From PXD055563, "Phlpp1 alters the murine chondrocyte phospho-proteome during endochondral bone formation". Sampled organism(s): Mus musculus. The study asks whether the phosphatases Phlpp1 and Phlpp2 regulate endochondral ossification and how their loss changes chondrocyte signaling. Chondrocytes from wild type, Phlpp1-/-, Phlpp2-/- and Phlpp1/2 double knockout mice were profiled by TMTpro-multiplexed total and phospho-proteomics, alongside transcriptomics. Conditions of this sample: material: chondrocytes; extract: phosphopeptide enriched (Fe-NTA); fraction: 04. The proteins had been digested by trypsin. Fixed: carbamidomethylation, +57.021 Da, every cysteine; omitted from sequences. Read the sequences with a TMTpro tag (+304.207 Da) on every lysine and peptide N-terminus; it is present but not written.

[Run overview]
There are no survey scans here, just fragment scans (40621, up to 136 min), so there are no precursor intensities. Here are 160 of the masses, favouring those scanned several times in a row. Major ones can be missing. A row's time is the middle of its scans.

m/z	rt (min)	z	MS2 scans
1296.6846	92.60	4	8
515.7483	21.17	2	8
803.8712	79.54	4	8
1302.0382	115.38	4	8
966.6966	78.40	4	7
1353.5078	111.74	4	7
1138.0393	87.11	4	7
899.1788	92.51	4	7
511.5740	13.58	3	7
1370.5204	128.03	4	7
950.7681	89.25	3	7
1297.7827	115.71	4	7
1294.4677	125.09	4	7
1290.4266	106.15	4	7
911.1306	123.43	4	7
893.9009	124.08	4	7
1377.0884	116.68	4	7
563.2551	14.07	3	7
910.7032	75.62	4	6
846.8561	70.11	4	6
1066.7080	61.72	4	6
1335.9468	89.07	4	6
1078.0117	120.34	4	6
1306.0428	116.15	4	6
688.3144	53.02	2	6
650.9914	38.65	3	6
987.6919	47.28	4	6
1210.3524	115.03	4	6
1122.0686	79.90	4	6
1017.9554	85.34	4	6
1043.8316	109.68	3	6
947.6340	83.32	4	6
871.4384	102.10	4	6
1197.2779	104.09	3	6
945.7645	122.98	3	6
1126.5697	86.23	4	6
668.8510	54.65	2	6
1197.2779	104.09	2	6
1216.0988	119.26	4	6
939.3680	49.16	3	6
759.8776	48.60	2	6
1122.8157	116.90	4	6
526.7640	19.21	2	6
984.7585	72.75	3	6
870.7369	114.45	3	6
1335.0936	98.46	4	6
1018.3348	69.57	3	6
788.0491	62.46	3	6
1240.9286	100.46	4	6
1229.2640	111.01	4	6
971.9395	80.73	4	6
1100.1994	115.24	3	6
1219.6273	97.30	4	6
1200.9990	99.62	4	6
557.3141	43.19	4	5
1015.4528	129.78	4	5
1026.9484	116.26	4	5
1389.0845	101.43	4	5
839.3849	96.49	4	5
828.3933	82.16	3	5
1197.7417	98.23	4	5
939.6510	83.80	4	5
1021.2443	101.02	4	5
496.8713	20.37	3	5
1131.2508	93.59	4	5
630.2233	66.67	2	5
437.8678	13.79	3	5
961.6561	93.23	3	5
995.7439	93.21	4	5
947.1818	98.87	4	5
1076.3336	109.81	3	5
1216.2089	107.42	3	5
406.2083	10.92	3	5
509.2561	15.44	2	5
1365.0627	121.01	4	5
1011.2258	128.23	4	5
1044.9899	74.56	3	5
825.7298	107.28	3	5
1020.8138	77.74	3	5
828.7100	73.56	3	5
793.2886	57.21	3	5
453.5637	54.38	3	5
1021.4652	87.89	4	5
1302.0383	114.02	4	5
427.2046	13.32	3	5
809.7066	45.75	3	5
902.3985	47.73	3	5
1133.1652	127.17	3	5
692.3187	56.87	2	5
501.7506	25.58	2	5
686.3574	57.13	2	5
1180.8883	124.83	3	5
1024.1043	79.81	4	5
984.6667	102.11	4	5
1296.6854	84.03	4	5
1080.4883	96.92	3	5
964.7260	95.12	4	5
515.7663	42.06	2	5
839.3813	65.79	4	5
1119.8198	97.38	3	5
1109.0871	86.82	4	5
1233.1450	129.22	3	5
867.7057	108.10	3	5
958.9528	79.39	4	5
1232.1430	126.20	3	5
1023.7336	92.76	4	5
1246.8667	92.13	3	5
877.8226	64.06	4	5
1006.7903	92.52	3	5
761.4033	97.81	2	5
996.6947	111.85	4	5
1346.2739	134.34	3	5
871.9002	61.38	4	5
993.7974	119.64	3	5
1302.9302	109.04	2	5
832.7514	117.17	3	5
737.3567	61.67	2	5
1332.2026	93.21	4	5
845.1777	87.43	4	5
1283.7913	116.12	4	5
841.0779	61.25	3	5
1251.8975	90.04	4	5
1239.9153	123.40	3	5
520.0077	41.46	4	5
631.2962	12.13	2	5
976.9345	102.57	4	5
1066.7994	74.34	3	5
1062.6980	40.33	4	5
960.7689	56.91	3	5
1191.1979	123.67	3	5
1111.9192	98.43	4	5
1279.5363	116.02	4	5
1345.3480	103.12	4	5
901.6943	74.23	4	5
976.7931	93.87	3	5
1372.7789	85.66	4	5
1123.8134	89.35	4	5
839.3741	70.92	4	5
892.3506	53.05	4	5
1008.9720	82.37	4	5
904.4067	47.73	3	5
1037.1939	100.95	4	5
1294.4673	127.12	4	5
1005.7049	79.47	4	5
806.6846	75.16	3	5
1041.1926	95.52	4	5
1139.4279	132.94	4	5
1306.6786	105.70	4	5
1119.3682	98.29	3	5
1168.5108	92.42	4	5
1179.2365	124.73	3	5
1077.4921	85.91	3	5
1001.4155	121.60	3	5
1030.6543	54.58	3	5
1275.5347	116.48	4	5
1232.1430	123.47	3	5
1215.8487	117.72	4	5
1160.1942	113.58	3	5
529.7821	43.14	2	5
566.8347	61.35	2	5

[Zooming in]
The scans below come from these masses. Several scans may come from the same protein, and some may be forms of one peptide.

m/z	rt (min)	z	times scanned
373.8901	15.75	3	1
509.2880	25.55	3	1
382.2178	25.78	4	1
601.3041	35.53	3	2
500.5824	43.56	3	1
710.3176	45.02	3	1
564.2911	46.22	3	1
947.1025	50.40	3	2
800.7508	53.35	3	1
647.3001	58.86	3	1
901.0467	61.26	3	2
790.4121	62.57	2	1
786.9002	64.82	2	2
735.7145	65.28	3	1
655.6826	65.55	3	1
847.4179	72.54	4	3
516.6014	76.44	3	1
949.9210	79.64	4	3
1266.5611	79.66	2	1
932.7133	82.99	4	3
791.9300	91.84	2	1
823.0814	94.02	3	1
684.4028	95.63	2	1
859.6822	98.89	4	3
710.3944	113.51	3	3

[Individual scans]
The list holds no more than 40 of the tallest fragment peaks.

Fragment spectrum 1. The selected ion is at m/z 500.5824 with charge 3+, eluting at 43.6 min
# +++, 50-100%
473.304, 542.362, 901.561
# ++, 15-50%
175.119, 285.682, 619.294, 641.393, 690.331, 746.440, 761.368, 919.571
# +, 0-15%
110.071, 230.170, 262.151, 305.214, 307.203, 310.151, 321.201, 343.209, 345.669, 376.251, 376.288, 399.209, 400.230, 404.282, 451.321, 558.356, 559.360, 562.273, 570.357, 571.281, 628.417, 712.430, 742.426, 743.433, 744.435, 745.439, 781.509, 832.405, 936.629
Best hit: VS[Phospho]PAAAGYHSR - 99%
Protein: TRAF-type zinc finger domain-containing protein 1 (Trafd1, Q3UDK1)
Peaks accounted for: 175.119 -> y1+, 262.151 -> y2+, 399.209 -> y3+, 562.273 -> y4+, 619.294 -> y5+, 310.151 -> y5++, 690.331 -> y6+, 345.669 -> y6++, 761.368 -> y7+, 832.405 -> y8+, 404.282 -> b1+, 571.281 -> b2+, 473.304 -> b2-H3PO4+, 570.357 -> b3-H3PO4+, 641.393 -> b4-H3PO4+, 712.430 -> b5-H3PO4+, 376.288 -> a1+, 110.071 -> immonium H, 305.214 -> intact tag

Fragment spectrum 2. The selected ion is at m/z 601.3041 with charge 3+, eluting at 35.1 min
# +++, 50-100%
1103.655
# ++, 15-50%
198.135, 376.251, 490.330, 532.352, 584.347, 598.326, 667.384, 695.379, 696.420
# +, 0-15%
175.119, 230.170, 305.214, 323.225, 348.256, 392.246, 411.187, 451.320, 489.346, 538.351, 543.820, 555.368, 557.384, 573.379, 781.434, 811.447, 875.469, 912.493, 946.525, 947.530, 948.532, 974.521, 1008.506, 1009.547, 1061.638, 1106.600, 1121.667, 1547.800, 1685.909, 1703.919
Best hit: SHS[Phospho]PPTDGTSK - 99%
Protein: Poly(A) polymerase gamma (Papolg, Q6PCL9)
Peaks accounted for: 451.320 -> y1+, 538.351 -> y2+, 696.420 -> y4+, 811.447 -> y5+, 912.493 -> y6+, 1009.547 -> y7+, 1106.600 -> y8+, 392.246 -> b1+, 598.326 -> b3-H3PO4+, 695.379 -> b4-H3PO4+, 1008.506 -> b7-H3PO4+, 411.187 -> internal-PPTD, 305.214 -> intact tag

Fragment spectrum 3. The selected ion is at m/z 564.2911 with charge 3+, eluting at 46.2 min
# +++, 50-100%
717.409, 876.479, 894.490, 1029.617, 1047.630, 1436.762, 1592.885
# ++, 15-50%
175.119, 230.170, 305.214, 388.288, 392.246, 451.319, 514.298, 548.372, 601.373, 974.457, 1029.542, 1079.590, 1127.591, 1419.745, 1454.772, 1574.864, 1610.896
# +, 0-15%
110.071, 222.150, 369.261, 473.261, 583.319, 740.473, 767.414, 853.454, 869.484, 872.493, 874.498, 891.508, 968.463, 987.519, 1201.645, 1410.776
Best hit: SPLDHRS[Phospho]PLER - 99%
Protein: Chromodomain-helicase-DNA-binding protein 2 (Chd2, E9PZM4)
Peaks accounted for: 175.119 -> y1+, 514.298 -> y4+, 974.457 -> y7+, 392.246 -> b1+, 717.409 -> b4+, 583.319 -> y5-H3PO4+, 876.479 -> y7-H3PO4+, 1201.645 -> y10-H3PO4+, 1079.590 -> b7-H3PO4+, 110.071 -> immonium H, 305.214 -> intact tag

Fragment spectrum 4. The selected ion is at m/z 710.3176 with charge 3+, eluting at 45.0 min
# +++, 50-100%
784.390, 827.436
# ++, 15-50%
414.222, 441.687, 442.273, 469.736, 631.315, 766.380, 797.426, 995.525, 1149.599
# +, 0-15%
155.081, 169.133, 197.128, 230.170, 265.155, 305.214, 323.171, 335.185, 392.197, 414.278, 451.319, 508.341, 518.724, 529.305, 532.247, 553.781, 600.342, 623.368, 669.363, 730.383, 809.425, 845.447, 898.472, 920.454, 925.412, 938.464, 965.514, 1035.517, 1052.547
Best hit: HSAS[Phospho]DPGPAPVVNSS[Phospho]SR - 40% or HSAS[Phospho]DPGPAPVVNS[Phospho]SSR - 35% or HSAS[Phospho]DPGPAPVVNSSS[Phospho]R - 20%
These differ only in where the modification sits.
Protein: Transport and Golgi organization protein 1 homolog (Mia3, Q8BI84)
Peaks accounted for under the best match: 925.412 -> y8+, 442.273 -> b1+, 529.305 -> b2+, 265.155 -> b2++, 600.342 -> b3+, 441.687 -> b5++, 518.724 -> b7++, 532.247 -> y5-H3PO4+, 631.315 -> y6-H3PO4+, 730.383 -> y7-H3PO4+, 827.436 -> y8-H3PO4+, 414.222 -> y8-H3PO4++, 898.472 -> y9-H3PO4+, 995.525 -> y10-H3PO4+, 1052.547 -> y11-H3PO4+, 1149.599 -> y12-H3PO4+, 669.363 -> b4-H3PO4+, 335.185 -> b4-H3PO4++, 784.390 -> b5-H3PO4+, 938.464 -> b7-H3PO4+, 469.736 -> b7-H3PO4++, 1035.517 -> b8-H3PO4+, 553.781 -> b9-H3PO4++, 414.278 -> a1+, 155.081 -> internal-PG, 169.133 -> internal-PV-CO, 197.128 -> internal-PV, 323.171 -> internal-PGPA, 305.214 -> intact tag

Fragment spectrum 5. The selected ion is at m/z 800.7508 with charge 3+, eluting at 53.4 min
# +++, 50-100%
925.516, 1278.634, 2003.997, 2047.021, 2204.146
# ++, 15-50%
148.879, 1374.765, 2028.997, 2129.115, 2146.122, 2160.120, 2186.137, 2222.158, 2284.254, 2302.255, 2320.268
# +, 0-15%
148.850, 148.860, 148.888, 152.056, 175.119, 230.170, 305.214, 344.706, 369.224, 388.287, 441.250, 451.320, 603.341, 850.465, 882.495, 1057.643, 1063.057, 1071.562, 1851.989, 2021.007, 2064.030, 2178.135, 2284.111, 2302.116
Best hit: QTS[Phospho]PDISTEGAQKPPR - 70% or QT[Phospho]SPDISTEGAQKPPR - 20%
These differ only in where the modification sits.
Protein: Transport and Golgi organization protein 6 homolog (Tango6, Q8C3S2)
Peaks accounted for under the best match: 175.119 -> y1+, 369.224 -> y3+, 1057.643 -> y7+, 1374.765 -> y10+, 850.465 -> y13++, 603.341 -> b3-H3PO4+, 305.214 -> intact tag

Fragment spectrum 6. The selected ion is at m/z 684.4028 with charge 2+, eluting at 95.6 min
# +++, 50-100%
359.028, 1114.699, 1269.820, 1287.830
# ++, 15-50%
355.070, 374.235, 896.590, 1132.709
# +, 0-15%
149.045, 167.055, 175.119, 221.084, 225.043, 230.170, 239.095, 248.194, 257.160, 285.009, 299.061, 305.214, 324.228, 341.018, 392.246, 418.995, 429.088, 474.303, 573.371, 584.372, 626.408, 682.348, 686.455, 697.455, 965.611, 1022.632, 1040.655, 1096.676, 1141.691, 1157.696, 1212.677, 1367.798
Best hit: S[Phospho]PILVTVVR - 90%
Protein: Protein TASOR 2 (Tasor2, Q5DTT3)
Peaks accounted for: 175.119 -> y1+, 474.303 -> y4+, 573.371 -> y5+, 686.455 -> y6+, 896.590 -> y8+, 682.348 -> b3+, 257.160 -> y2-NH3+, 584.372 -> b3-H3PO4+, 697.455 -> b4-H3PO4+, 1367.798 -> parent+, 305.214 -> intact tag

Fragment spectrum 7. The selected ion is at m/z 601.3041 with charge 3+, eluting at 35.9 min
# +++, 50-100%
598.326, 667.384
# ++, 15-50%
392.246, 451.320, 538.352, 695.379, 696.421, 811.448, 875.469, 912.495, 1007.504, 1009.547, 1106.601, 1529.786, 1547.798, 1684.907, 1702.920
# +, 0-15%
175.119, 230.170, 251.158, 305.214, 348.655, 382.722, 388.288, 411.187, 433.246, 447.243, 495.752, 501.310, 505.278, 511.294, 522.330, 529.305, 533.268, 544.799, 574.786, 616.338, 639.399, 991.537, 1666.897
The same precursor as scan 2. The peaks in common include scan 2's b1+, y1+, y2+, y4+, y5+, y6+, y7+ and y8+.
Best hit: SHS[Phospho]PPTDGTSK - 99%
Protein: Poly(A) polymerase gamma (Papolg, Q6PCL9)
Peaks accounted for: 451.320 -> y1+, 538.352 -> y2+, 639.399 -> y3+, 696.421 -> y4+, 811.448 -> y5+, 912.495 -> y6+, 1009.547 -> y7+, 505.278 -> y7++, 1106.601 -> y8+, 392.246 -> b1+, 529.305 -> b2+, 348.655 -> b3++, 991.537 -> y7-H2O+, 544.799 -> y8-H2O++, 511.294 -> b2-H2O+, 598.326 -> b3-H3PO4+, 695.379 -> b4-H3PO4+, 447.243 -> b6-H3PO4++, 533.268 -> b8-H3PO4++, 501.310 -> a2+, 411.187 -> internal-PPTD, 305.214 -> intact tag

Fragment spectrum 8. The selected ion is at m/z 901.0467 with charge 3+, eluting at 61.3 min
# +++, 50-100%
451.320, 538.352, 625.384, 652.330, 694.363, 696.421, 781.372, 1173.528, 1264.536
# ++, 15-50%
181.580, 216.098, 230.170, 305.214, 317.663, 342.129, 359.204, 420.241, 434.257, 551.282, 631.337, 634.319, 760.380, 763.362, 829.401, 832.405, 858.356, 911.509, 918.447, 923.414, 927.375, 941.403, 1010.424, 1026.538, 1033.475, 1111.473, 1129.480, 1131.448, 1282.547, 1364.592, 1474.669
Best hit: DMTECSTPLPEDCS[Phospho]PTHSPR - 98%
Protein: A-kinase anchor protein 13 (Akap13, E9Q394)
Peaks accounted for: 359.204 -> y3+, 694.363 -> y6+, 420.241 -> b1+, 551.282 -> b2+, 652.330 -> b3+, 781.372 -> b4+, 941.403 -> b5+, 1129.480 -> b7+, 923.414 -> y8-H3PO4+, 1264.536 -> y11-H3PO4+, 1474.669 -> y13-H3PO4+, 634.319 -> b3-H2O+, 763.362 -> b4-H2O+, 1010.424 -> b6-H2O+, 1111.473 -> b7-H2O+, 342.129 -> internal-PED, 305.214 -> intact tag

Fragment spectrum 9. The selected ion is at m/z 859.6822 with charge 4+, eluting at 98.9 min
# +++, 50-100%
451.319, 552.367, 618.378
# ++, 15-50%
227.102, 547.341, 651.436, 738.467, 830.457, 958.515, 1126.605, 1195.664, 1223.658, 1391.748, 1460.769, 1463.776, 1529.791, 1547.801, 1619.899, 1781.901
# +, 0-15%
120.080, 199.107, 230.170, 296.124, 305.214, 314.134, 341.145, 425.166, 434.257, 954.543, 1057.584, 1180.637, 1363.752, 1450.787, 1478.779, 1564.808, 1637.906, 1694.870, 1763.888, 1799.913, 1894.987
Best hit: ELAPDQVS[Phospho]PPASSFSLASSPESESVTK - 95%
Protein: A-kinase anchor protein 13 (Akap13, E9Q394)
Peaks accounted for: 451.319 -> y1+, 552.367 -> y2+, 651.436 -> y3+, 738.467 -> y4+, 954.543 -> y6+, 1180.637 -> y8+, 434.257 -> b1+, 547.341 -> b2+, 618.378 -> b3+, 830.457 -> b5+, 958.515 -> b6+, 1057.584 -> b7+, 1126.605 -> b8-H3PO4+, 1223.658 -> b9-H3PO4+, 1391.748 -> b11-H3PO4+, 1478.779 -> b12-H3PO4+, 1799.913 -> b15-H3PO4+, 199.107 -> internal-PE-CO, 227.102 -> internal-PE, 296.124 -> internal-SPE-H2O, 314.134 -> internal-SPE, 341.145 -> internal-PDQ, 120.080 -> immonium F, 305.214 -> intact tag

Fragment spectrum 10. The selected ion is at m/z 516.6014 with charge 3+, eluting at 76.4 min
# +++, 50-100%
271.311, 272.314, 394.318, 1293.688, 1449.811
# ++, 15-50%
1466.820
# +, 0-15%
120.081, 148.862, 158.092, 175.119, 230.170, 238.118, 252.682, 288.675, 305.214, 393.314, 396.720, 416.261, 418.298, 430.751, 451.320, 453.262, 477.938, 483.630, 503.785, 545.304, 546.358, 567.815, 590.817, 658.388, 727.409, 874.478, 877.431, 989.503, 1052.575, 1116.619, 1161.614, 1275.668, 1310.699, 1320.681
Best hit: RDFS[Phospho]LEQLR - 90%
Protein: Membrane-associated progesterone receptor component 2 (Pgrmc2, Q80UU9)
Peaks accounted for: 175.119 -> y1+, 416.261 -> y3+, 545.304 -> y4+, 658.388 -> y5+, 288.675 -> b2++, 158.092 -> y1-NH3+, 727.409 -> y6-H3PO4+, 874.478 -> y7-H3PO4+, 989.503 -> y8-H3PO4+, 396.720 -> b4-H3PO4++, 453.262 -> b5-H3PO4++, 120.081 -> immonium F, 305.214 -> intact tag

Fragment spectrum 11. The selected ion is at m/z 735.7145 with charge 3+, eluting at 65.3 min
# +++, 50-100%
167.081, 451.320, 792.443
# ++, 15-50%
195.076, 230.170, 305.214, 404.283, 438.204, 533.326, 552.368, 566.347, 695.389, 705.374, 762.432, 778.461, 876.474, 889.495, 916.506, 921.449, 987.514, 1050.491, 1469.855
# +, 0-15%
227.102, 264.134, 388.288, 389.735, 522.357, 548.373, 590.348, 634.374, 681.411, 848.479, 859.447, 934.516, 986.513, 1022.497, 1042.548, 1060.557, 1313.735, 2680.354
Best hit: VETQNPSLSS[Phospho]PETK - 75% or VETQNPSLS[Phospho]SPETK - 25%
These differ only in where the modification sits.
Protein: A-kinase anchor protein 13 (Akap13, E9Q394)
Peaks accounted for under the best match: 451.320 -> y1+, 552.368 -> y2+, 681.411 -> y3+, 778.461 -> y4+, 389.735 -> y4++, 404.283 -> b1+, 533.326 -> b2+, 634.374 -> b3+, 762.432 -> b4+, 876.474 -> b5+, 1060.557 -> b7+, 934.516 -> y6-H3PO4+, 859.447 -> b5-NH3+, 1042.548 -> b7-H2O+, 848.479 -> a5+, 305.214 -> intact tag

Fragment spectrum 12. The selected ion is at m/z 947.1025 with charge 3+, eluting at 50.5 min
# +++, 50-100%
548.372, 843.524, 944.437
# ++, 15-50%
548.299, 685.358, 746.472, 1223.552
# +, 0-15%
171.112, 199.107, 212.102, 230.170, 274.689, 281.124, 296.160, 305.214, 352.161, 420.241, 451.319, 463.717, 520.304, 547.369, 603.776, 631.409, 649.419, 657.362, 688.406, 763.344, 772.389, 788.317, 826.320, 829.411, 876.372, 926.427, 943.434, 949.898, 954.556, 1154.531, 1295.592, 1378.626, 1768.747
Best hit: DGAHSGDPNS[Phospho]ATEEDEPPTPK - 70% or DGAHSGDPNSAT[Phospho]EEDEPPTPK - 30%
These differ only in where the modification sits.
Protein: TBC1 domain family member 9B (Tbc1d9b, Q5SVR0)
Peaks accounted for under the best match: 451.319 -> y1+, 548.372 -> y2+, 274.689 -> y2++, 649.419 -> y3+, 746.472 -> y4+, 843.524 -> y5+, 420.241 -> b1+, 548.299 -> b3+, 685.358 -> b4+, 772.389 -> b5+, 829.411 -> b6+, 944.437 -> b7+, 631.409 -> y3-H2O+, 954.556 -> y6-H2O+, 926.427 -> b7-H2O+, 463.717 -> b7-H2O++, 1295.592 -> b11-H3PO4+, 763.344 -> b13-H3PO4++, 949.898 -> b16-H3PO4++, 520.304 -> a3+, 657.362 -> a4+, 171.112 -> internal-PT-CO, 199.107 -> internal-PT, 212.102 -> internal-PN, 296.160 -> internal-PPT, 305.214 -> intact tag

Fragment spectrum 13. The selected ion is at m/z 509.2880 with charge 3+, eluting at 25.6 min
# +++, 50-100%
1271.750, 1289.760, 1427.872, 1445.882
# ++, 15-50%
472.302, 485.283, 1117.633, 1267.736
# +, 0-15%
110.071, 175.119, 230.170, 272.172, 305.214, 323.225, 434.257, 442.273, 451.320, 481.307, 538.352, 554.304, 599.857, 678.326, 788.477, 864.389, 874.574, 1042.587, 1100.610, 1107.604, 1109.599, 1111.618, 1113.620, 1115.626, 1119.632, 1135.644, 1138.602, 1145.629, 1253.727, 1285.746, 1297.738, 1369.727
Best hit: HKS[Phospho]PAAAR - 99%
Protein: Oxysterol-binding protein-related protein 10 (Osbpl10, S4R1M9)
Peaks accounted for: 175.119 -> y1+, 485.283 -> y5+, 442.273 -> b1+, 874.574 -> b2+, 554.304 -> y6-H3PO4+, 472.302 -> b3-H3PO4++, 110.071 -> immonium H, 305.214 -> intact tag

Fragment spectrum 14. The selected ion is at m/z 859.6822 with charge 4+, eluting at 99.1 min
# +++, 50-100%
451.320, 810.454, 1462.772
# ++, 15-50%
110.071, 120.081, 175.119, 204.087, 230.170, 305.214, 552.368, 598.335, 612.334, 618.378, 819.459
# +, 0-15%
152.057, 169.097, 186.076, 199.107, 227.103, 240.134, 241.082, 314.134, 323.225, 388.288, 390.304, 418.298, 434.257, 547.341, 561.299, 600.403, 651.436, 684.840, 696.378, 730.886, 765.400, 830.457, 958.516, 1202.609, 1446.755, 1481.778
The same precursor as scan 9 and at about the same time. The peaks in common include scan 9's b1+, b2+, b3+, b5+, b6+, y1+, y2+ and y3+.
Best hit: ELAPDQVS[Phospho]PPASSFSLASSPESESVTK - 85%
Protein: A-kinase anchor protein 13 (Akap13, E9Q394)
Peaks accounted for: 451.320 -> y1+, 552.368 -> y2+, 651.436 -> y3+, 434.257 -> b1+, 547.341 -> b2+, 618.378 -> b3+, 830.457 -> b5+, 958.516 -> b6+, 314.134 -> internal-SPE, 120.081 -> immonium F, 305.214 -> intact tag

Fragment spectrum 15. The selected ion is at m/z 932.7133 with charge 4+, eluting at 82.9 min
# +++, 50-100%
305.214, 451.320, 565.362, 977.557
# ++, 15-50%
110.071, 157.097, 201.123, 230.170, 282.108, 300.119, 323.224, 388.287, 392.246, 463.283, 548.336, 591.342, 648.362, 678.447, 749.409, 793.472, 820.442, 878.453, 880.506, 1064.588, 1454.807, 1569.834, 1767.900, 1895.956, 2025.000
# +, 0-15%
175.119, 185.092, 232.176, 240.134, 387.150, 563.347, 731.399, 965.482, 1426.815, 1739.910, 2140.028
Best hit: SAQGTESGKDS[Phospho]EQENGLGSLSPSDLNK - 80% or SAQGTESGKDSEQENGLGS[Phospho]LSPSDLNK - 15%
These differ only in where the modification sits.
Protein: Telomerase-binding protein EST1A (Smg6, P61406)
Peaks accounted for under the best match: 451.320 -> y1+, 565.362 -> y2+, 678.447 -> y3+, 793.472 -> y4+, 880.506 -> y5+, 977.557 -> y6+, 1064.588 -> y7+, 392.246 -> b1+, 463.283 -> b2+, 591.342 -> b3+, 648.362 -> b4+, 749.409 -> b5+, 878.453 -> b6+, 965.482 -> b7+, 1454.807 -> b9+, 1569.834 -> b10+, 548.336 -> y2-NH3+, 731.399 -> b5-H2O+, 1767.900 -> b12-H3PO4+, 1895.956 -> b13-H3PO4+, 2025.000 -> b14-H3PO4+, 563.347 -> a3+, 1426.815 -> a9+, 157.097 -> internal-SP-CO, 185.092 -> internal-SP, 201.123 -> internal-SL, 282.108 -> internal-PSD-H2O, 300.119 -> internal-PSD, 387.150 -> internal-EQE, 305.214 -> intact tag

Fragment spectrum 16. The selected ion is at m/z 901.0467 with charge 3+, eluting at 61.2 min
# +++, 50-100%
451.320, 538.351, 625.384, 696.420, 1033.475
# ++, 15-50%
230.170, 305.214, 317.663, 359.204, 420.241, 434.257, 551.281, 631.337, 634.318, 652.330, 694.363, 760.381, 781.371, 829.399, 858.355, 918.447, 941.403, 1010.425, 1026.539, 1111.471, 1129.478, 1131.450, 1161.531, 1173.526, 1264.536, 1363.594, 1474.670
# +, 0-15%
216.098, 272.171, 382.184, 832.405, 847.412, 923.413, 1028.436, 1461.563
Same precursor as scan 8 and at about the same time. The peaks in common include that scan's b1+, b2+, b3+, b4+, b5+, b7+, y3+ and y6+.
Best hit: DMTECSTPLPEDCS[Phospho]PTHSPR - 98%
Protein: A-kinase anchor protein 13 (Akap13, E9Q394)
Peaks accounted for: 272.171 -> y2+, 359.204 -> y3+, 694.363 -> y6+, 420.241 -> b1+, 551.281 -> b2+, 652.330 -> b3+, 781.371 -> b4+, 941.403 -> b5+, 1028.436 -> b6+, 1129.478 -> b7+, 923.413 -> y8-H3PO4+, 1264.536 -> y11-H3PO4+, 1474.670 -> y13-H3PO4+, 634.318 -> b3-H2O+, 1010.425 -> b6-H2O+, 1111.471 -> b7-H2O+, 305.214 -> intact tag

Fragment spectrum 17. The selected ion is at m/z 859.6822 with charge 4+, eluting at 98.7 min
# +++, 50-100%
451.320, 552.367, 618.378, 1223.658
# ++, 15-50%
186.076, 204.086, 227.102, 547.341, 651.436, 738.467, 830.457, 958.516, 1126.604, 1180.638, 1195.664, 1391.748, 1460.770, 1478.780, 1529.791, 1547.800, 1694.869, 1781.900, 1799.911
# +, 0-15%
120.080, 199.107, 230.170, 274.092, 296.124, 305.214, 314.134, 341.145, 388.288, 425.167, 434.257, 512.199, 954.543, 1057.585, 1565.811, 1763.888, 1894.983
The same precursor as scan 9 and at about the same time. The peaks in common include that scan's b6+, b7+, y1+, y2+, y3+, y4+, y6+ and y8+.
Best hit: ELAPDQVS[Phospho]PPASSFSLASSPESESVTK - 90%
Protein: A-kinase anchor protein 13 (Akap13, E9Q394)
Peaks accounted for: 451.320 -> y1+, 552.367 -> y2+, 651.436 -> y3+, 738.467 -> y4+, 954.543 -> y6+, 1180.638 -> y8+, 434.257 -> b1+, 547.341 -> b2+, 618.378 -> b3+, 830.457 -> b5+, 958.516 -> b6+, 1057.585 -> b7+, 1126.604 -> b8-H3PO4+, 1223.658 -> b9-H3PO4+, 1391.748 -> b11-H3PO4+, 1478.780 -> b12-H3PO4+, 1565.811 -> b13-H3PO4+, 1799.911 -> b15-H3PO4+, 199.107 -> internal-PE-CO, 227.102 -> internal-PE, 296.124 -> internal-SPE-H2O, 314.134 -> internal-SPE, 341.145 -> internal-PDQ, 120.080 -> immonium F, 305.214 -> intact tag

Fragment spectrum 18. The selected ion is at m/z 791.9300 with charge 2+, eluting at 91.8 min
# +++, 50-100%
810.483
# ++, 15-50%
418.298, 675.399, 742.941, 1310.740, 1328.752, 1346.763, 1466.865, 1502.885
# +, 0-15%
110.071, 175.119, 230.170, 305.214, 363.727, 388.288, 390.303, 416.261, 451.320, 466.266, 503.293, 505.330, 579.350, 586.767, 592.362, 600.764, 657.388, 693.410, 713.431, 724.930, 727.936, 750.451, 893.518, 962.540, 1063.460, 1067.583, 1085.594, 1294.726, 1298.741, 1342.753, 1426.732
Best hit: LSST[Phospho]PPLSALGR - 99%
Protein: Integrator complex subunit 1 (Ints1, Q6P4S8)
Peaks accounted for: 175.119 -> y1+, 416.261 -> y4+, 503.293 -> y5+, 713.431 -> y7+, 810.483 -> y8+, 418.298 -> b1+, 505.330 -> b2+, 592.362 -> b3+, 893.518 -> y9-H3PO4+, 1067.583 -> y11-H3PO4+, 675.399 -> b4-H3PO4+, 390.303 -> a1+, 742.941 -> parent-H3PO4++, 466.266 -> internal-PPLSA, 579.350 -> internal-PPLSAL, 305.214 -> intact tag

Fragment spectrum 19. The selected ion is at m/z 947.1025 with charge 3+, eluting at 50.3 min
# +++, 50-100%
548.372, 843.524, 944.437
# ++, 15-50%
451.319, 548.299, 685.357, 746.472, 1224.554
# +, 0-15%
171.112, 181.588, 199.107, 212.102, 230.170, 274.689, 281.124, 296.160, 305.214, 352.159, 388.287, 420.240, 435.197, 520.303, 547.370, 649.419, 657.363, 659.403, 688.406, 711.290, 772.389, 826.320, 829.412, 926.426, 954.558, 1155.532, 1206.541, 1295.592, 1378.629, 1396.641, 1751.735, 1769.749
Best hit: DGAHSGDPNS[Phospho]ATEEDEPPTPK - 65% or DGAHSGDPNSAT[Phospho]EEDEPPTPK - 30%
These differ only in where the modification sits.
Protein: TBC1 domain family member 9B (Tbc1d9b, Q5SVR0)
Peaks accounted for under the best match: 451.319 -> y1+, 548.372 -> y2+, 274.689 -> y2++, 649.419 -> y3+, 746.472 -> y4+, 843.524 -> y5+, 420.240 -> b1+, 548.299 -> b3+, 685.357 -> b4+, 772.389 -> b5+, 829.412 -> b6+, 944.437 -> b7+, 1155.532 -> b9+, 954.558 -> y6-H2O+, 926.426 -> b7-H2O+, 1224.554 -> b10-H3PO4+, 1295.592 -> b11-H3PO4+, 1396.641 -> b12-H3PO4+, 1769.749 -> b15-H3PO4+, 520.303 -> a3+, 657.363 -> a4+, 171.112 -> internal-PT-CO, 199.107 -> internal-PT, 212.102 -> internal-PN, 296.160 -> internal-PPT, 305.214 -> intact tag

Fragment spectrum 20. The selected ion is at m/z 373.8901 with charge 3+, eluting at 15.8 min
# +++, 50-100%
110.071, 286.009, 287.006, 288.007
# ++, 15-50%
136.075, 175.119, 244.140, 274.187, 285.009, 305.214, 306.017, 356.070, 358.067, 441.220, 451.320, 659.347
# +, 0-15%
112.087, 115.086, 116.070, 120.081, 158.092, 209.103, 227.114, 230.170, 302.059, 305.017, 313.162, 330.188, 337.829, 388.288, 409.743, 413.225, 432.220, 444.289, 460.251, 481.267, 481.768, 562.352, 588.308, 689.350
Best hit: RAQGEVR - 90%
Protein: Plexin-B2 (Plxnb2, B2RXS4)
Peaks accounted for: 175.119 -> y1+, 274.187 -> y2+, 460.251 -> y4+, 588.308 -> y5+, 659.347 -> y6+, 158.092 -> y1-NH3+, 112.087 -> immonium R-NH3, 305.214 -> intact tag

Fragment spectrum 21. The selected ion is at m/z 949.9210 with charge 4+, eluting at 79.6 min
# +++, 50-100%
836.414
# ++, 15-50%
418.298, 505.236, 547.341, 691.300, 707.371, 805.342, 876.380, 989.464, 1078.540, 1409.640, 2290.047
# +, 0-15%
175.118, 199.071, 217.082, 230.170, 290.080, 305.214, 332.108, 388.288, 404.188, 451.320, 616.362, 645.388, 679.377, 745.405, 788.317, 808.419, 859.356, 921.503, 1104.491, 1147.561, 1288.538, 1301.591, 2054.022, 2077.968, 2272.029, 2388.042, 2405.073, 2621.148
Best hit: LECELESEDPDKGGNES[Phospho]DDLANGETGGDR - 99%
Protein: Transport and Golgi organization protein 1 homolog (Mia3, Q8BI84)
Peaks accounted for: 175.118 -> y1+, 404.188 -> y4+, 505.236 -> y5+, 691.300 -> y7+, 805.342 -> y8+, 876.380 -> y9+, 989.464 -> y10+, 1104.491 -> y11+, 2388.042 -> y20+, 418.298 -> b1+, 547.341 -> b2+, 707.371 -> b3+, 836.414 -> b4+, 1078.540 -> b6+, 1409.640 -> b9+, 2054.022 -> b12+, 788.317 -> y8-NH3+, 859.356 -> y9-NH3+, 1288.538 -> y13-H3PO4+, 2077.968 -> y18-H3PO4+, 2290.047 -> y20-H3PO4+, 2405.073 -> y21-H3PO4+, 2621.148 -> y23-H3PO4+, 1147.561 -> b7-H2O+, 679.377 -> a3+, 808.419 -> a4+, 199.071 -> internal-ES-H2O, 217.082 -> internal-ES, 290.080 -> internal-EC, 332.108 -> internal-SED, 645.388 -> internal-PDK, 305.214 -> intact tag

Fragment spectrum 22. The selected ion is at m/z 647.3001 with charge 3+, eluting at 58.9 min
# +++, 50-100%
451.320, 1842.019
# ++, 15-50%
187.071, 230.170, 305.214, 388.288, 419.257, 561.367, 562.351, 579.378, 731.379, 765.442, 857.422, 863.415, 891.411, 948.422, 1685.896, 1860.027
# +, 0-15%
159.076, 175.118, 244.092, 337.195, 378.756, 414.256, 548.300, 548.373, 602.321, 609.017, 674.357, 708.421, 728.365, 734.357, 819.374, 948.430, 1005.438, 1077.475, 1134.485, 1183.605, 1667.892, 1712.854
Best hit: NWS[Phospho]GCGEGEQK - 99%
Protein: Telomerase-binding protein EST1A (Smg6, P61406)
Peaks accounted for: 451.320 -> y1+, 579.378 -> y2+, 708.421 -> y3+, 765.442 -> y4+, 419.257 -> b1+, 561.367 -> y2-H2O+, 562.351 -> y2-NH3+, 674.357 -> b3-H3PO4+, 731.379 -> b4-H3PO4+, 891.411 -> b5-H3PO4+, 948.430 -> b6-H3PO4+, 1077.475 -> b7-H3PO4+, 1134.485 -> b8-H3PO4+, 159.076 -> internal-GE-CO, 187.071 -> internal-GE, 244.092 -> internal-GEG, 305.214 -> intact tag

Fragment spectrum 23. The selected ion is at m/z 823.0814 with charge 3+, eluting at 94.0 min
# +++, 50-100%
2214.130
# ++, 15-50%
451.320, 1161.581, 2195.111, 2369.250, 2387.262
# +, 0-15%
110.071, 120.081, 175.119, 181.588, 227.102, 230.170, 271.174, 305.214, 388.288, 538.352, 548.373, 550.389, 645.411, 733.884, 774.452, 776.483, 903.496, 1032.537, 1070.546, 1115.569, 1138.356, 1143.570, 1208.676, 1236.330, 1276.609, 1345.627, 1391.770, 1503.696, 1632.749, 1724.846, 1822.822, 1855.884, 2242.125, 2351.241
Best hit: KESAS[Phospho]DEEEEMLLLR - 85% or KES[Phospho]ASDEEEEMLLLR - 15%
These differ only in where the modification sits.
Protein: Uncharacterized protein C19orf44 homolog (Q922C1)
Peaks accounted for under the best match: 175.119 -> y1+, 645.411 -> y5+, 774.452 -> y6+, 903.496 -> y7+, 1032.537 -> y8+, 1161.581 -> y9+, 1276.609 -> y10+, 1822.822 -> b10+, 271.174 -> y2-NH3+, 1143.570 -> y9-H2O+, 1345.627 -> y11-H3PO4+, 1503.696 -> y13-H3PO4+, 1632.749 -> y14-H3PO4+, 1208.676 -> b6-H3PO4+, 733.884 -> b8-H3PO4++, 1724.846 -> b10-H3PO4+, 1855.884 -> b11-H3PO4+, 305.214 -> intact tag

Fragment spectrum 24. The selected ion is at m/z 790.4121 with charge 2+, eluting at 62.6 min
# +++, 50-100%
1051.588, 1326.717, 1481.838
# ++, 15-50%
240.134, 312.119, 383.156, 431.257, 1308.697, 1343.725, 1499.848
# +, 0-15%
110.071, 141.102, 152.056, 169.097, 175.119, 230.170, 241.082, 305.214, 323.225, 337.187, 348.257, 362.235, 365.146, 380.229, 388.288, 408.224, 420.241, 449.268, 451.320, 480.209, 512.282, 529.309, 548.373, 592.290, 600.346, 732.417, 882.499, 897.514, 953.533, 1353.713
Best hit: GS[Phospho]PGPSLAPGTVR - 99%
Protein: CCAAT/enhancer-binding protein delta (Cebpd, Q00322)
Peaks accounted for: 175.119 -> y1+, 529.309 -> y5+, 600.346 -> y6+, 897.514 -> y9+, 1051.588 -> y11+, 362.235 -> b1+, 512.282 -> y5-NH3+, 431.257 -> b2-H3PO4+, 882.499 -> b7-H3PO4+, 953.533 -> b8-H3PO4+, 305.214 -> intact tag

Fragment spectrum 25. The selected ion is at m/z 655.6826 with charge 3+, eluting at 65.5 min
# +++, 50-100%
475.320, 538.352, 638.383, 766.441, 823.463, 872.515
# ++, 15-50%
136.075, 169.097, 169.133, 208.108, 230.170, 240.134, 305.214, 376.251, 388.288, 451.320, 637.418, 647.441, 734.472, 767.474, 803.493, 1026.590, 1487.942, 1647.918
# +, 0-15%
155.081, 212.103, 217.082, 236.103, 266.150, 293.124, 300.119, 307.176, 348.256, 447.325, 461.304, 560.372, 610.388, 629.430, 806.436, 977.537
Best hit: AVYQGPGSS[Phospho]PVKS - 90% or AVYQGPGS[Phospho]SPVKS - 5%
These differ only in where the modification sits.
Protein: Catechol O-methyltransferase (Comt, O88587)
Peaks accounted for under the best match: 538.352 -> y2+, 637.418 -> y3+, 734.472 -> y4+, 376.251 -> b1+, 475.320 -> b2+, 638.383 -> b3+, 766.441 -> b4+, 823.463 -> b5+, 977.537 -> b7+, 803.493 -> y5-H3PO4+, 806.436 -> b5-NH3+, 348.256 -> a1+, 447.325 -> a2+, 610.388 -> a3+, 155.081 -> internal-GP, 212.103 -> internal-GPG, 629.430 -> internal-PVK, 136.075 -> immonium Y, 305.214 -> intact tag

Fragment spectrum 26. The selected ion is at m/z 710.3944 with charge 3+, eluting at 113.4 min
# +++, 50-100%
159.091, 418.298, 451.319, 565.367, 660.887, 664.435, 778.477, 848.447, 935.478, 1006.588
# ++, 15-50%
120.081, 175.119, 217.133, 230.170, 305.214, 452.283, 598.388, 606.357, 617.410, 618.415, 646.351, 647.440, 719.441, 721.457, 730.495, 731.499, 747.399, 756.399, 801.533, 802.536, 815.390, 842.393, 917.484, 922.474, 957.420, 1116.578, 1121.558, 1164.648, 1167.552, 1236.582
Best hit: LSLLALPPPS[Phospho]PTTQGPR - 98%
Protein: Membrane-associated phosphatidylinositol transfer protein 2 (Pitpnm2, Q6ZPQ6)
Peaks accounted for: 175.119 -> y1+, 756.399 -> y7+, 418.298 -> b1+, 618.415 -> b3+, 731.499 -> b4+, 802.536 -> b5+, 922.474 -> y9-H3PO4+, 1116.578 -> y11-H3PO4+, 305.214 -> intact tag

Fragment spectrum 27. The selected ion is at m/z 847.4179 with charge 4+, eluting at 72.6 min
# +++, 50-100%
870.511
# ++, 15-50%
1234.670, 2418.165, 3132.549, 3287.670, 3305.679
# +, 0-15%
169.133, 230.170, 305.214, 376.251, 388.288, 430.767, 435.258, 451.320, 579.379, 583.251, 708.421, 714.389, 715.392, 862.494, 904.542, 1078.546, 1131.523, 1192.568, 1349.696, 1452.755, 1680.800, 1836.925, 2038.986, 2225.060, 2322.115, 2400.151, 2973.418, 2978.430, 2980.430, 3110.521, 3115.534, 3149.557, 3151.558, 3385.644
Best hit: APTRGT[Phospho]PPWSDGLTTDDSERPQEGK - 75% or APT[Phospho]RGTPPWSDGLTTDDSERPQEGK - 10%
These differ only in where the modification sits.
Protein: Rab-like protein 6 (Rabl6, Q5U3K5)
Peaks accounted for under the best match: 451.320 -> y1+, 862.494 -> y5+, 1234.670 -> y8+, 1349.696 -> y9+, 1836.925 -> y14+, 2038.986 -> y16+, 2225.060 -> y17+, 2322.115 -> y18+, 376.251 -> b1+, 870.511 -> b6-H3PO4+, 1452.755 -> b11-H3PO4+, 583.251 -> internal-PPWSD, 305.214 -> intact tag

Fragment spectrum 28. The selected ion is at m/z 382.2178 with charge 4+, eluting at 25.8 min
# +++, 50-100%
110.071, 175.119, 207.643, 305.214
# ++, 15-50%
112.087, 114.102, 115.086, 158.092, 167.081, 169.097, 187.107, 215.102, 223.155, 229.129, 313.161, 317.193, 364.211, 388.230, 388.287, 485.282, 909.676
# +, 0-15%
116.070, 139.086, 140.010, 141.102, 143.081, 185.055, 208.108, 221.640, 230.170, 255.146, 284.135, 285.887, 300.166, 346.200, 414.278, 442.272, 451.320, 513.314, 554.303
The same neutral mass as scan 13, at another charge and at about the same time. Recurring here: that scan's b1+, y1+ and y5+.
Best hit: HKS[Phospho]PAAAR - 99%
Protein: Oxysterol-binding protein-related protein 10 (Osbpl10, S4R1M9)
Peaks accounted for: 175.119 -> y1+, 317.193 -> y3+, 388.230 -> y4+, 485.282 -> y5+, 442.272 -> b1+, 221.640 -> b1++, 158.092 -> y1-NH3+, 229.129 -> y2-NH3+, 300.166 -> y3-NH3+, 554.303 -> y6-H3PO4+, 414.278 -> a1+, 110.071 -> immonium H, 112.087 -> immonium R-NH3, 305.214 -> intact tag

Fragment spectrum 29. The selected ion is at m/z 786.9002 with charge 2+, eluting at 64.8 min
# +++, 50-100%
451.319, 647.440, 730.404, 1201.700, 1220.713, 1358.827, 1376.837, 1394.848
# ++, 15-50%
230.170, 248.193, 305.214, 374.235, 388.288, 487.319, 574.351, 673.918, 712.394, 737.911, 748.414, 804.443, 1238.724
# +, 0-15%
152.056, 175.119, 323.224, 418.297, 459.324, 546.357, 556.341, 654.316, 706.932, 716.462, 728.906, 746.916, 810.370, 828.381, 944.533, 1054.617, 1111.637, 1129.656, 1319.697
Best hit: S[Phospho]LSSS[Phospho]PVK - 90%
Protein: Cdc42 effector protein 4 (Cdc42ep4, Q9JM96)
Peaks accounted for: 451.319 -> y1+, 647.440 -> y3+, 716.462 -> y4-H3PO4+, 487.319 -> b2-H3PO4+, 574.351 -> b3-H3PO4+, 654.316 -> b3-H2O+, 828.381 -> b5-H3PO4+, 737.911 -> parent-H3PO4++, 305.214 -> intact tag

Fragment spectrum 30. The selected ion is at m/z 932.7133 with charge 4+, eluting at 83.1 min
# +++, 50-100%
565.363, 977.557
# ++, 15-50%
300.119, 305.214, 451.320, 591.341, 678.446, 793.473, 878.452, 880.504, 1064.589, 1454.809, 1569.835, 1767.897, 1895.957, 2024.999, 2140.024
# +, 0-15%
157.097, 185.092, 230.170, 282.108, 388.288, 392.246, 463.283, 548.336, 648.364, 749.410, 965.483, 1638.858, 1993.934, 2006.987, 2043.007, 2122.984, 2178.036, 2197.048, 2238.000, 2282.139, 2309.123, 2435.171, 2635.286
Best hit: SAQGTESGKDS[Phospho]EQENGLGSLSPSDLNK - 90% or SAQGTESGKDSEQENGLGS[Phospho]LSPSDLNK - 5%
These differ only in where the modification sits.
Protein: Telomerase-binding protein EST1A (Smg6, P61406)
Peaks accounted for under the best match: 451.320 -> y1+, 565.363 -> y2+, 678.446 -> y3+, 793.473 -> y4+, 880.504 -> y5+, 977.557 -> y6+, 1064.589 -> y7+, 392.246 -> b1+, 463.283 -> b2+, 591.341 -> b3+, 648.364 -> b4+, 749.410 -> b5+, 878.452 -> b6+, 965.483 -> b7+, 1454.809 -> b9+, 1569.835 -> b10+, 1993.934 -> b13+, 2122.984 -> b14+, 548.336 -> y2-NH3+, 1638.858 -> b11-H3PO4+, 1767.897 -> b12-H3PO4+, 1895.957 -> b13-H3PO4+, 2024.999 -> b14-H3PO4+, 157.097 -> internal-SP-CO, 185.092 -> internal-SP, 282.108 -> internal-PSD-H2O, 300.119 -> internal-PSD, 305.214 -> intact tag

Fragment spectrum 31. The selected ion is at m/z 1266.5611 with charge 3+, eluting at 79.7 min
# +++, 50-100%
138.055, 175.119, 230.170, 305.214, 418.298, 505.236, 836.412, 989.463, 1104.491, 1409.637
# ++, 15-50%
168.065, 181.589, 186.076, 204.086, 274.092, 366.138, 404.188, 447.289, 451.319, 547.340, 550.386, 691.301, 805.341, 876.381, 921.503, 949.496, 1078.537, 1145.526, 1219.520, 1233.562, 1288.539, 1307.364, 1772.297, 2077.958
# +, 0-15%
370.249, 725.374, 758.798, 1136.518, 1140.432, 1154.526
Best hit: LECELESEDPDKGGNES[Phospho]DDLANGETGGDR via the M+1 peak - 99%
Protein: Transport and Golgi organization protein 1 homolog (Mia3, Q8BI84)
Peaks accounted for: 175.119 -> y1+, 404.188 -> y4+, 505.236 -> y5+, 691.301 -> y7+, 805.341 -> y8+, 876.381 -> y9+, 989.463 -> y10+, 1104.491 -> y11+, 1219.520 -> y12+, 418.298 -> b1+, 547.340 -> b2+, 836.412 -> b4+, 949.496 -> b5+, 1078.537 -> b6+, 1409.637 -> b9+, 1288.539 -> y13-H3PO4+, 2077.958 -> y18-H3PO4+, 1145.526 -> y20-H3PO4++, 921.503 -> a5+, 1233.562 -> parent-H3PO4+++, 305.214 -> intact tag

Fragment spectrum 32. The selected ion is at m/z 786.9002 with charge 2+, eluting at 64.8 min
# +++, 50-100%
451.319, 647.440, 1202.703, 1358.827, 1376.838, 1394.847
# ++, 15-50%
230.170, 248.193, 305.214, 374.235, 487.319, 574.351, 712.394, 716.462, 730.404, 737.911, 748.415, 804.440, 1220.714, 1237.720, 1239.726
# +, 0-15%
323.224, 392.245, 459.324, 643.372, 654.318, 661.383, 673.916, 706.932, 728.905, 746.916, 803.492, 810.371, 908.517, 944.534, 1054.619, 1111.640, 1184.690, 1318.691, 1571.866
Best hit: S[Phospho]LSSS[Phospho]PVK - 85% or SLS[Phospho]SS[Phospho]PVK - 15%
These differ only in where the modification sits.
Protein: Cdc42 effector protein 4 (Cdc42ep4, Q9JM96)
Peaks accounted for under the best match: 451.319 -> y1+, 647.440 -> y3+, 716.462 -> y4-H3PO4+, 803.492 -> y5-H3PO4+, 487.319 -> b2-H3PO4+, 574.351 -> b3-H3PO4+, 654.318 -> b3-H2O+, 661.383 -> b4-H3PO4+, 737.911 -> parent-H3PO4++, 305.214 -> intact tag

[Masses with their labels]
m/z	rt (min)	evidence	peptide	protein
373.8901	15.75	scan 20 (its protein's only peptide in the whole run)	RAQGEVR	Plxnb2 (rests on one peptide)
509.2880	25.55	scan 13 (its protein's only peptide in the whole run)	HKS[Phospho]PAAAR	Osbpl10 (rests on one peptide)
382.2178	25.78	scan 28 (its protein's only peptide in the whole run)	HKS[Phospho]PAAAR	Osbpl10 (rests on one peptide)
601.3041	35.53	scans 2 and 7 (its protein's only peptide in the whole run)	SHS[Phospho]PPTDGTSK	Papolg (rests on one peptide)
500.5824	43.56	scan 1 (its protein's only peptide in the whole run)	VS[Phospho]PAAAGYHSR	Trafd1 (rests on one peptide)
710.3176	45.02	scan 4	HSAS[Phospho]DPGPAPVVNSS[Phospho]SR (site uncertain)	Mia3
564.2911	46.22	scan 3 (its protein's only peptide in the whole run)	SPLDHRS[Phospho]PLER	Chd2 (rests on one peptide)
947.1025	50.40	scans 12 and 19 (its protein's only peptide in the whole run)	DGAHSGDPNS[Phospho]ATEEDEPPTPK (site uncertain)	Tbc1d9b (rests on one peptide)
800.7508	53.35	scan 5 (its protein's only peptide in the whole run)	QTS[Phospho]PDISTEGAQKPPR (site uncertain)	Tango6 (rests on one peptide)
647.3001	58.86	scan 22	NWS[Phospho]GCGEGEQK	Smg6
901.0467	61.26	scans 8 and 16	DMTECSTPLPEDCS[Phospho]PTHSPR	Akap13
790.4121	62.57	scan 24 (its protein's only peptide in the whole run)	GS[Phospho]PGPSLAPGTVR	Cebpd (rests on one peptide)
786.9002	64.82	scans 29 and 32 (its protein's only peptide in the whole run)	S[Phospho]LSSS[Phospho]PVK	Cdc42ep4 (rests on one peptide)
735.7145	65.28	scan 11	VETQNPSLSS[Phospho]PETK (site uncertain)	Akap13
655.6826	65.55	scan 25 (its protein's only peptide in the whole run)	AVYQGPGSS[Phospho]PVKS (site uncertain)	Comt (rests on one peptide)
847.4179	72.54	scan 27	APTRGT[Phospho]PPWSDGLTTDDSERPQEGK (site uncertain)	Rabl6
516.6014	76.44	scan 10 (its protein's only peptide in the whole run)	RDFS[Phospho]LEQLR	Pgrmc2 (rests on one peptide)
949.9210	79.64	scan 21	LECELESEDPDKGGNES[Phospho]DDLANGETGGDR	Mia3
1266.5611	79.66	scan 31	LECELESEDPDKGGNES[Phospho]DDLANGETGGDR via the M+1 peak	Mia3
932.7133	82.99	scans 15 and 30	SAQGTESGKDS[Phospho]EQENGLGSLSPSDLNK (site uncertain)	Smg6
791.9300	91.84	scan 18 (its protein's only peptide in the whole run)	LSST[Phospho]PPLSALGR	Ints1 (rests on one peptide)
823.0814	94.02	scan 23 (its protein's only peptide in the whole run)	KESAS[Phospho]DEEEEMLLLR (site uncertain)	Uncharacterized protein C19orf44 homolog (Q922C1) (rests on one peptide)
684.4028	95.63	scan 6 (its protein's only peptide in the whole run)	S[Phospho]PILVTVVR	Tasor2 (rests on one peptide)
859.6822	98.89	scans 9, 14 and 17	ELAPDQVS[Phospho]PPASSFSLASSPESESVTK	Akap13
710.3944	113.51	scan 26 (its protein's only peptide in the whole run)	LSLLALPPPS[Phospho]PTTQGPR	Pitpnm2 (rests on one peptide)

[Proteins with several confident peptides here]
- Scans 4, 21 and 31: 2 peptides of Transport and Golgi organization protein 1 homolog (Mia3, Q8BI84). These scans cover residues 1442-1470 and 1751-1767 of its 1930 residues.
- Scans 8, 9, 11, 14, 16 and 17: 3 peptides of A-kinase anchor protein 13 (Akap13, E9Q394). These scans cover residues 766-792, 1244-1257 and 2348-2367 of its 2776 residues.
- Scans 15, 22 and 30: 2 peptides of Telomerase-binding protein EST1A (Smg6, P61406). These scans cover residues 329-339 and 863-889 of its 1418 residues.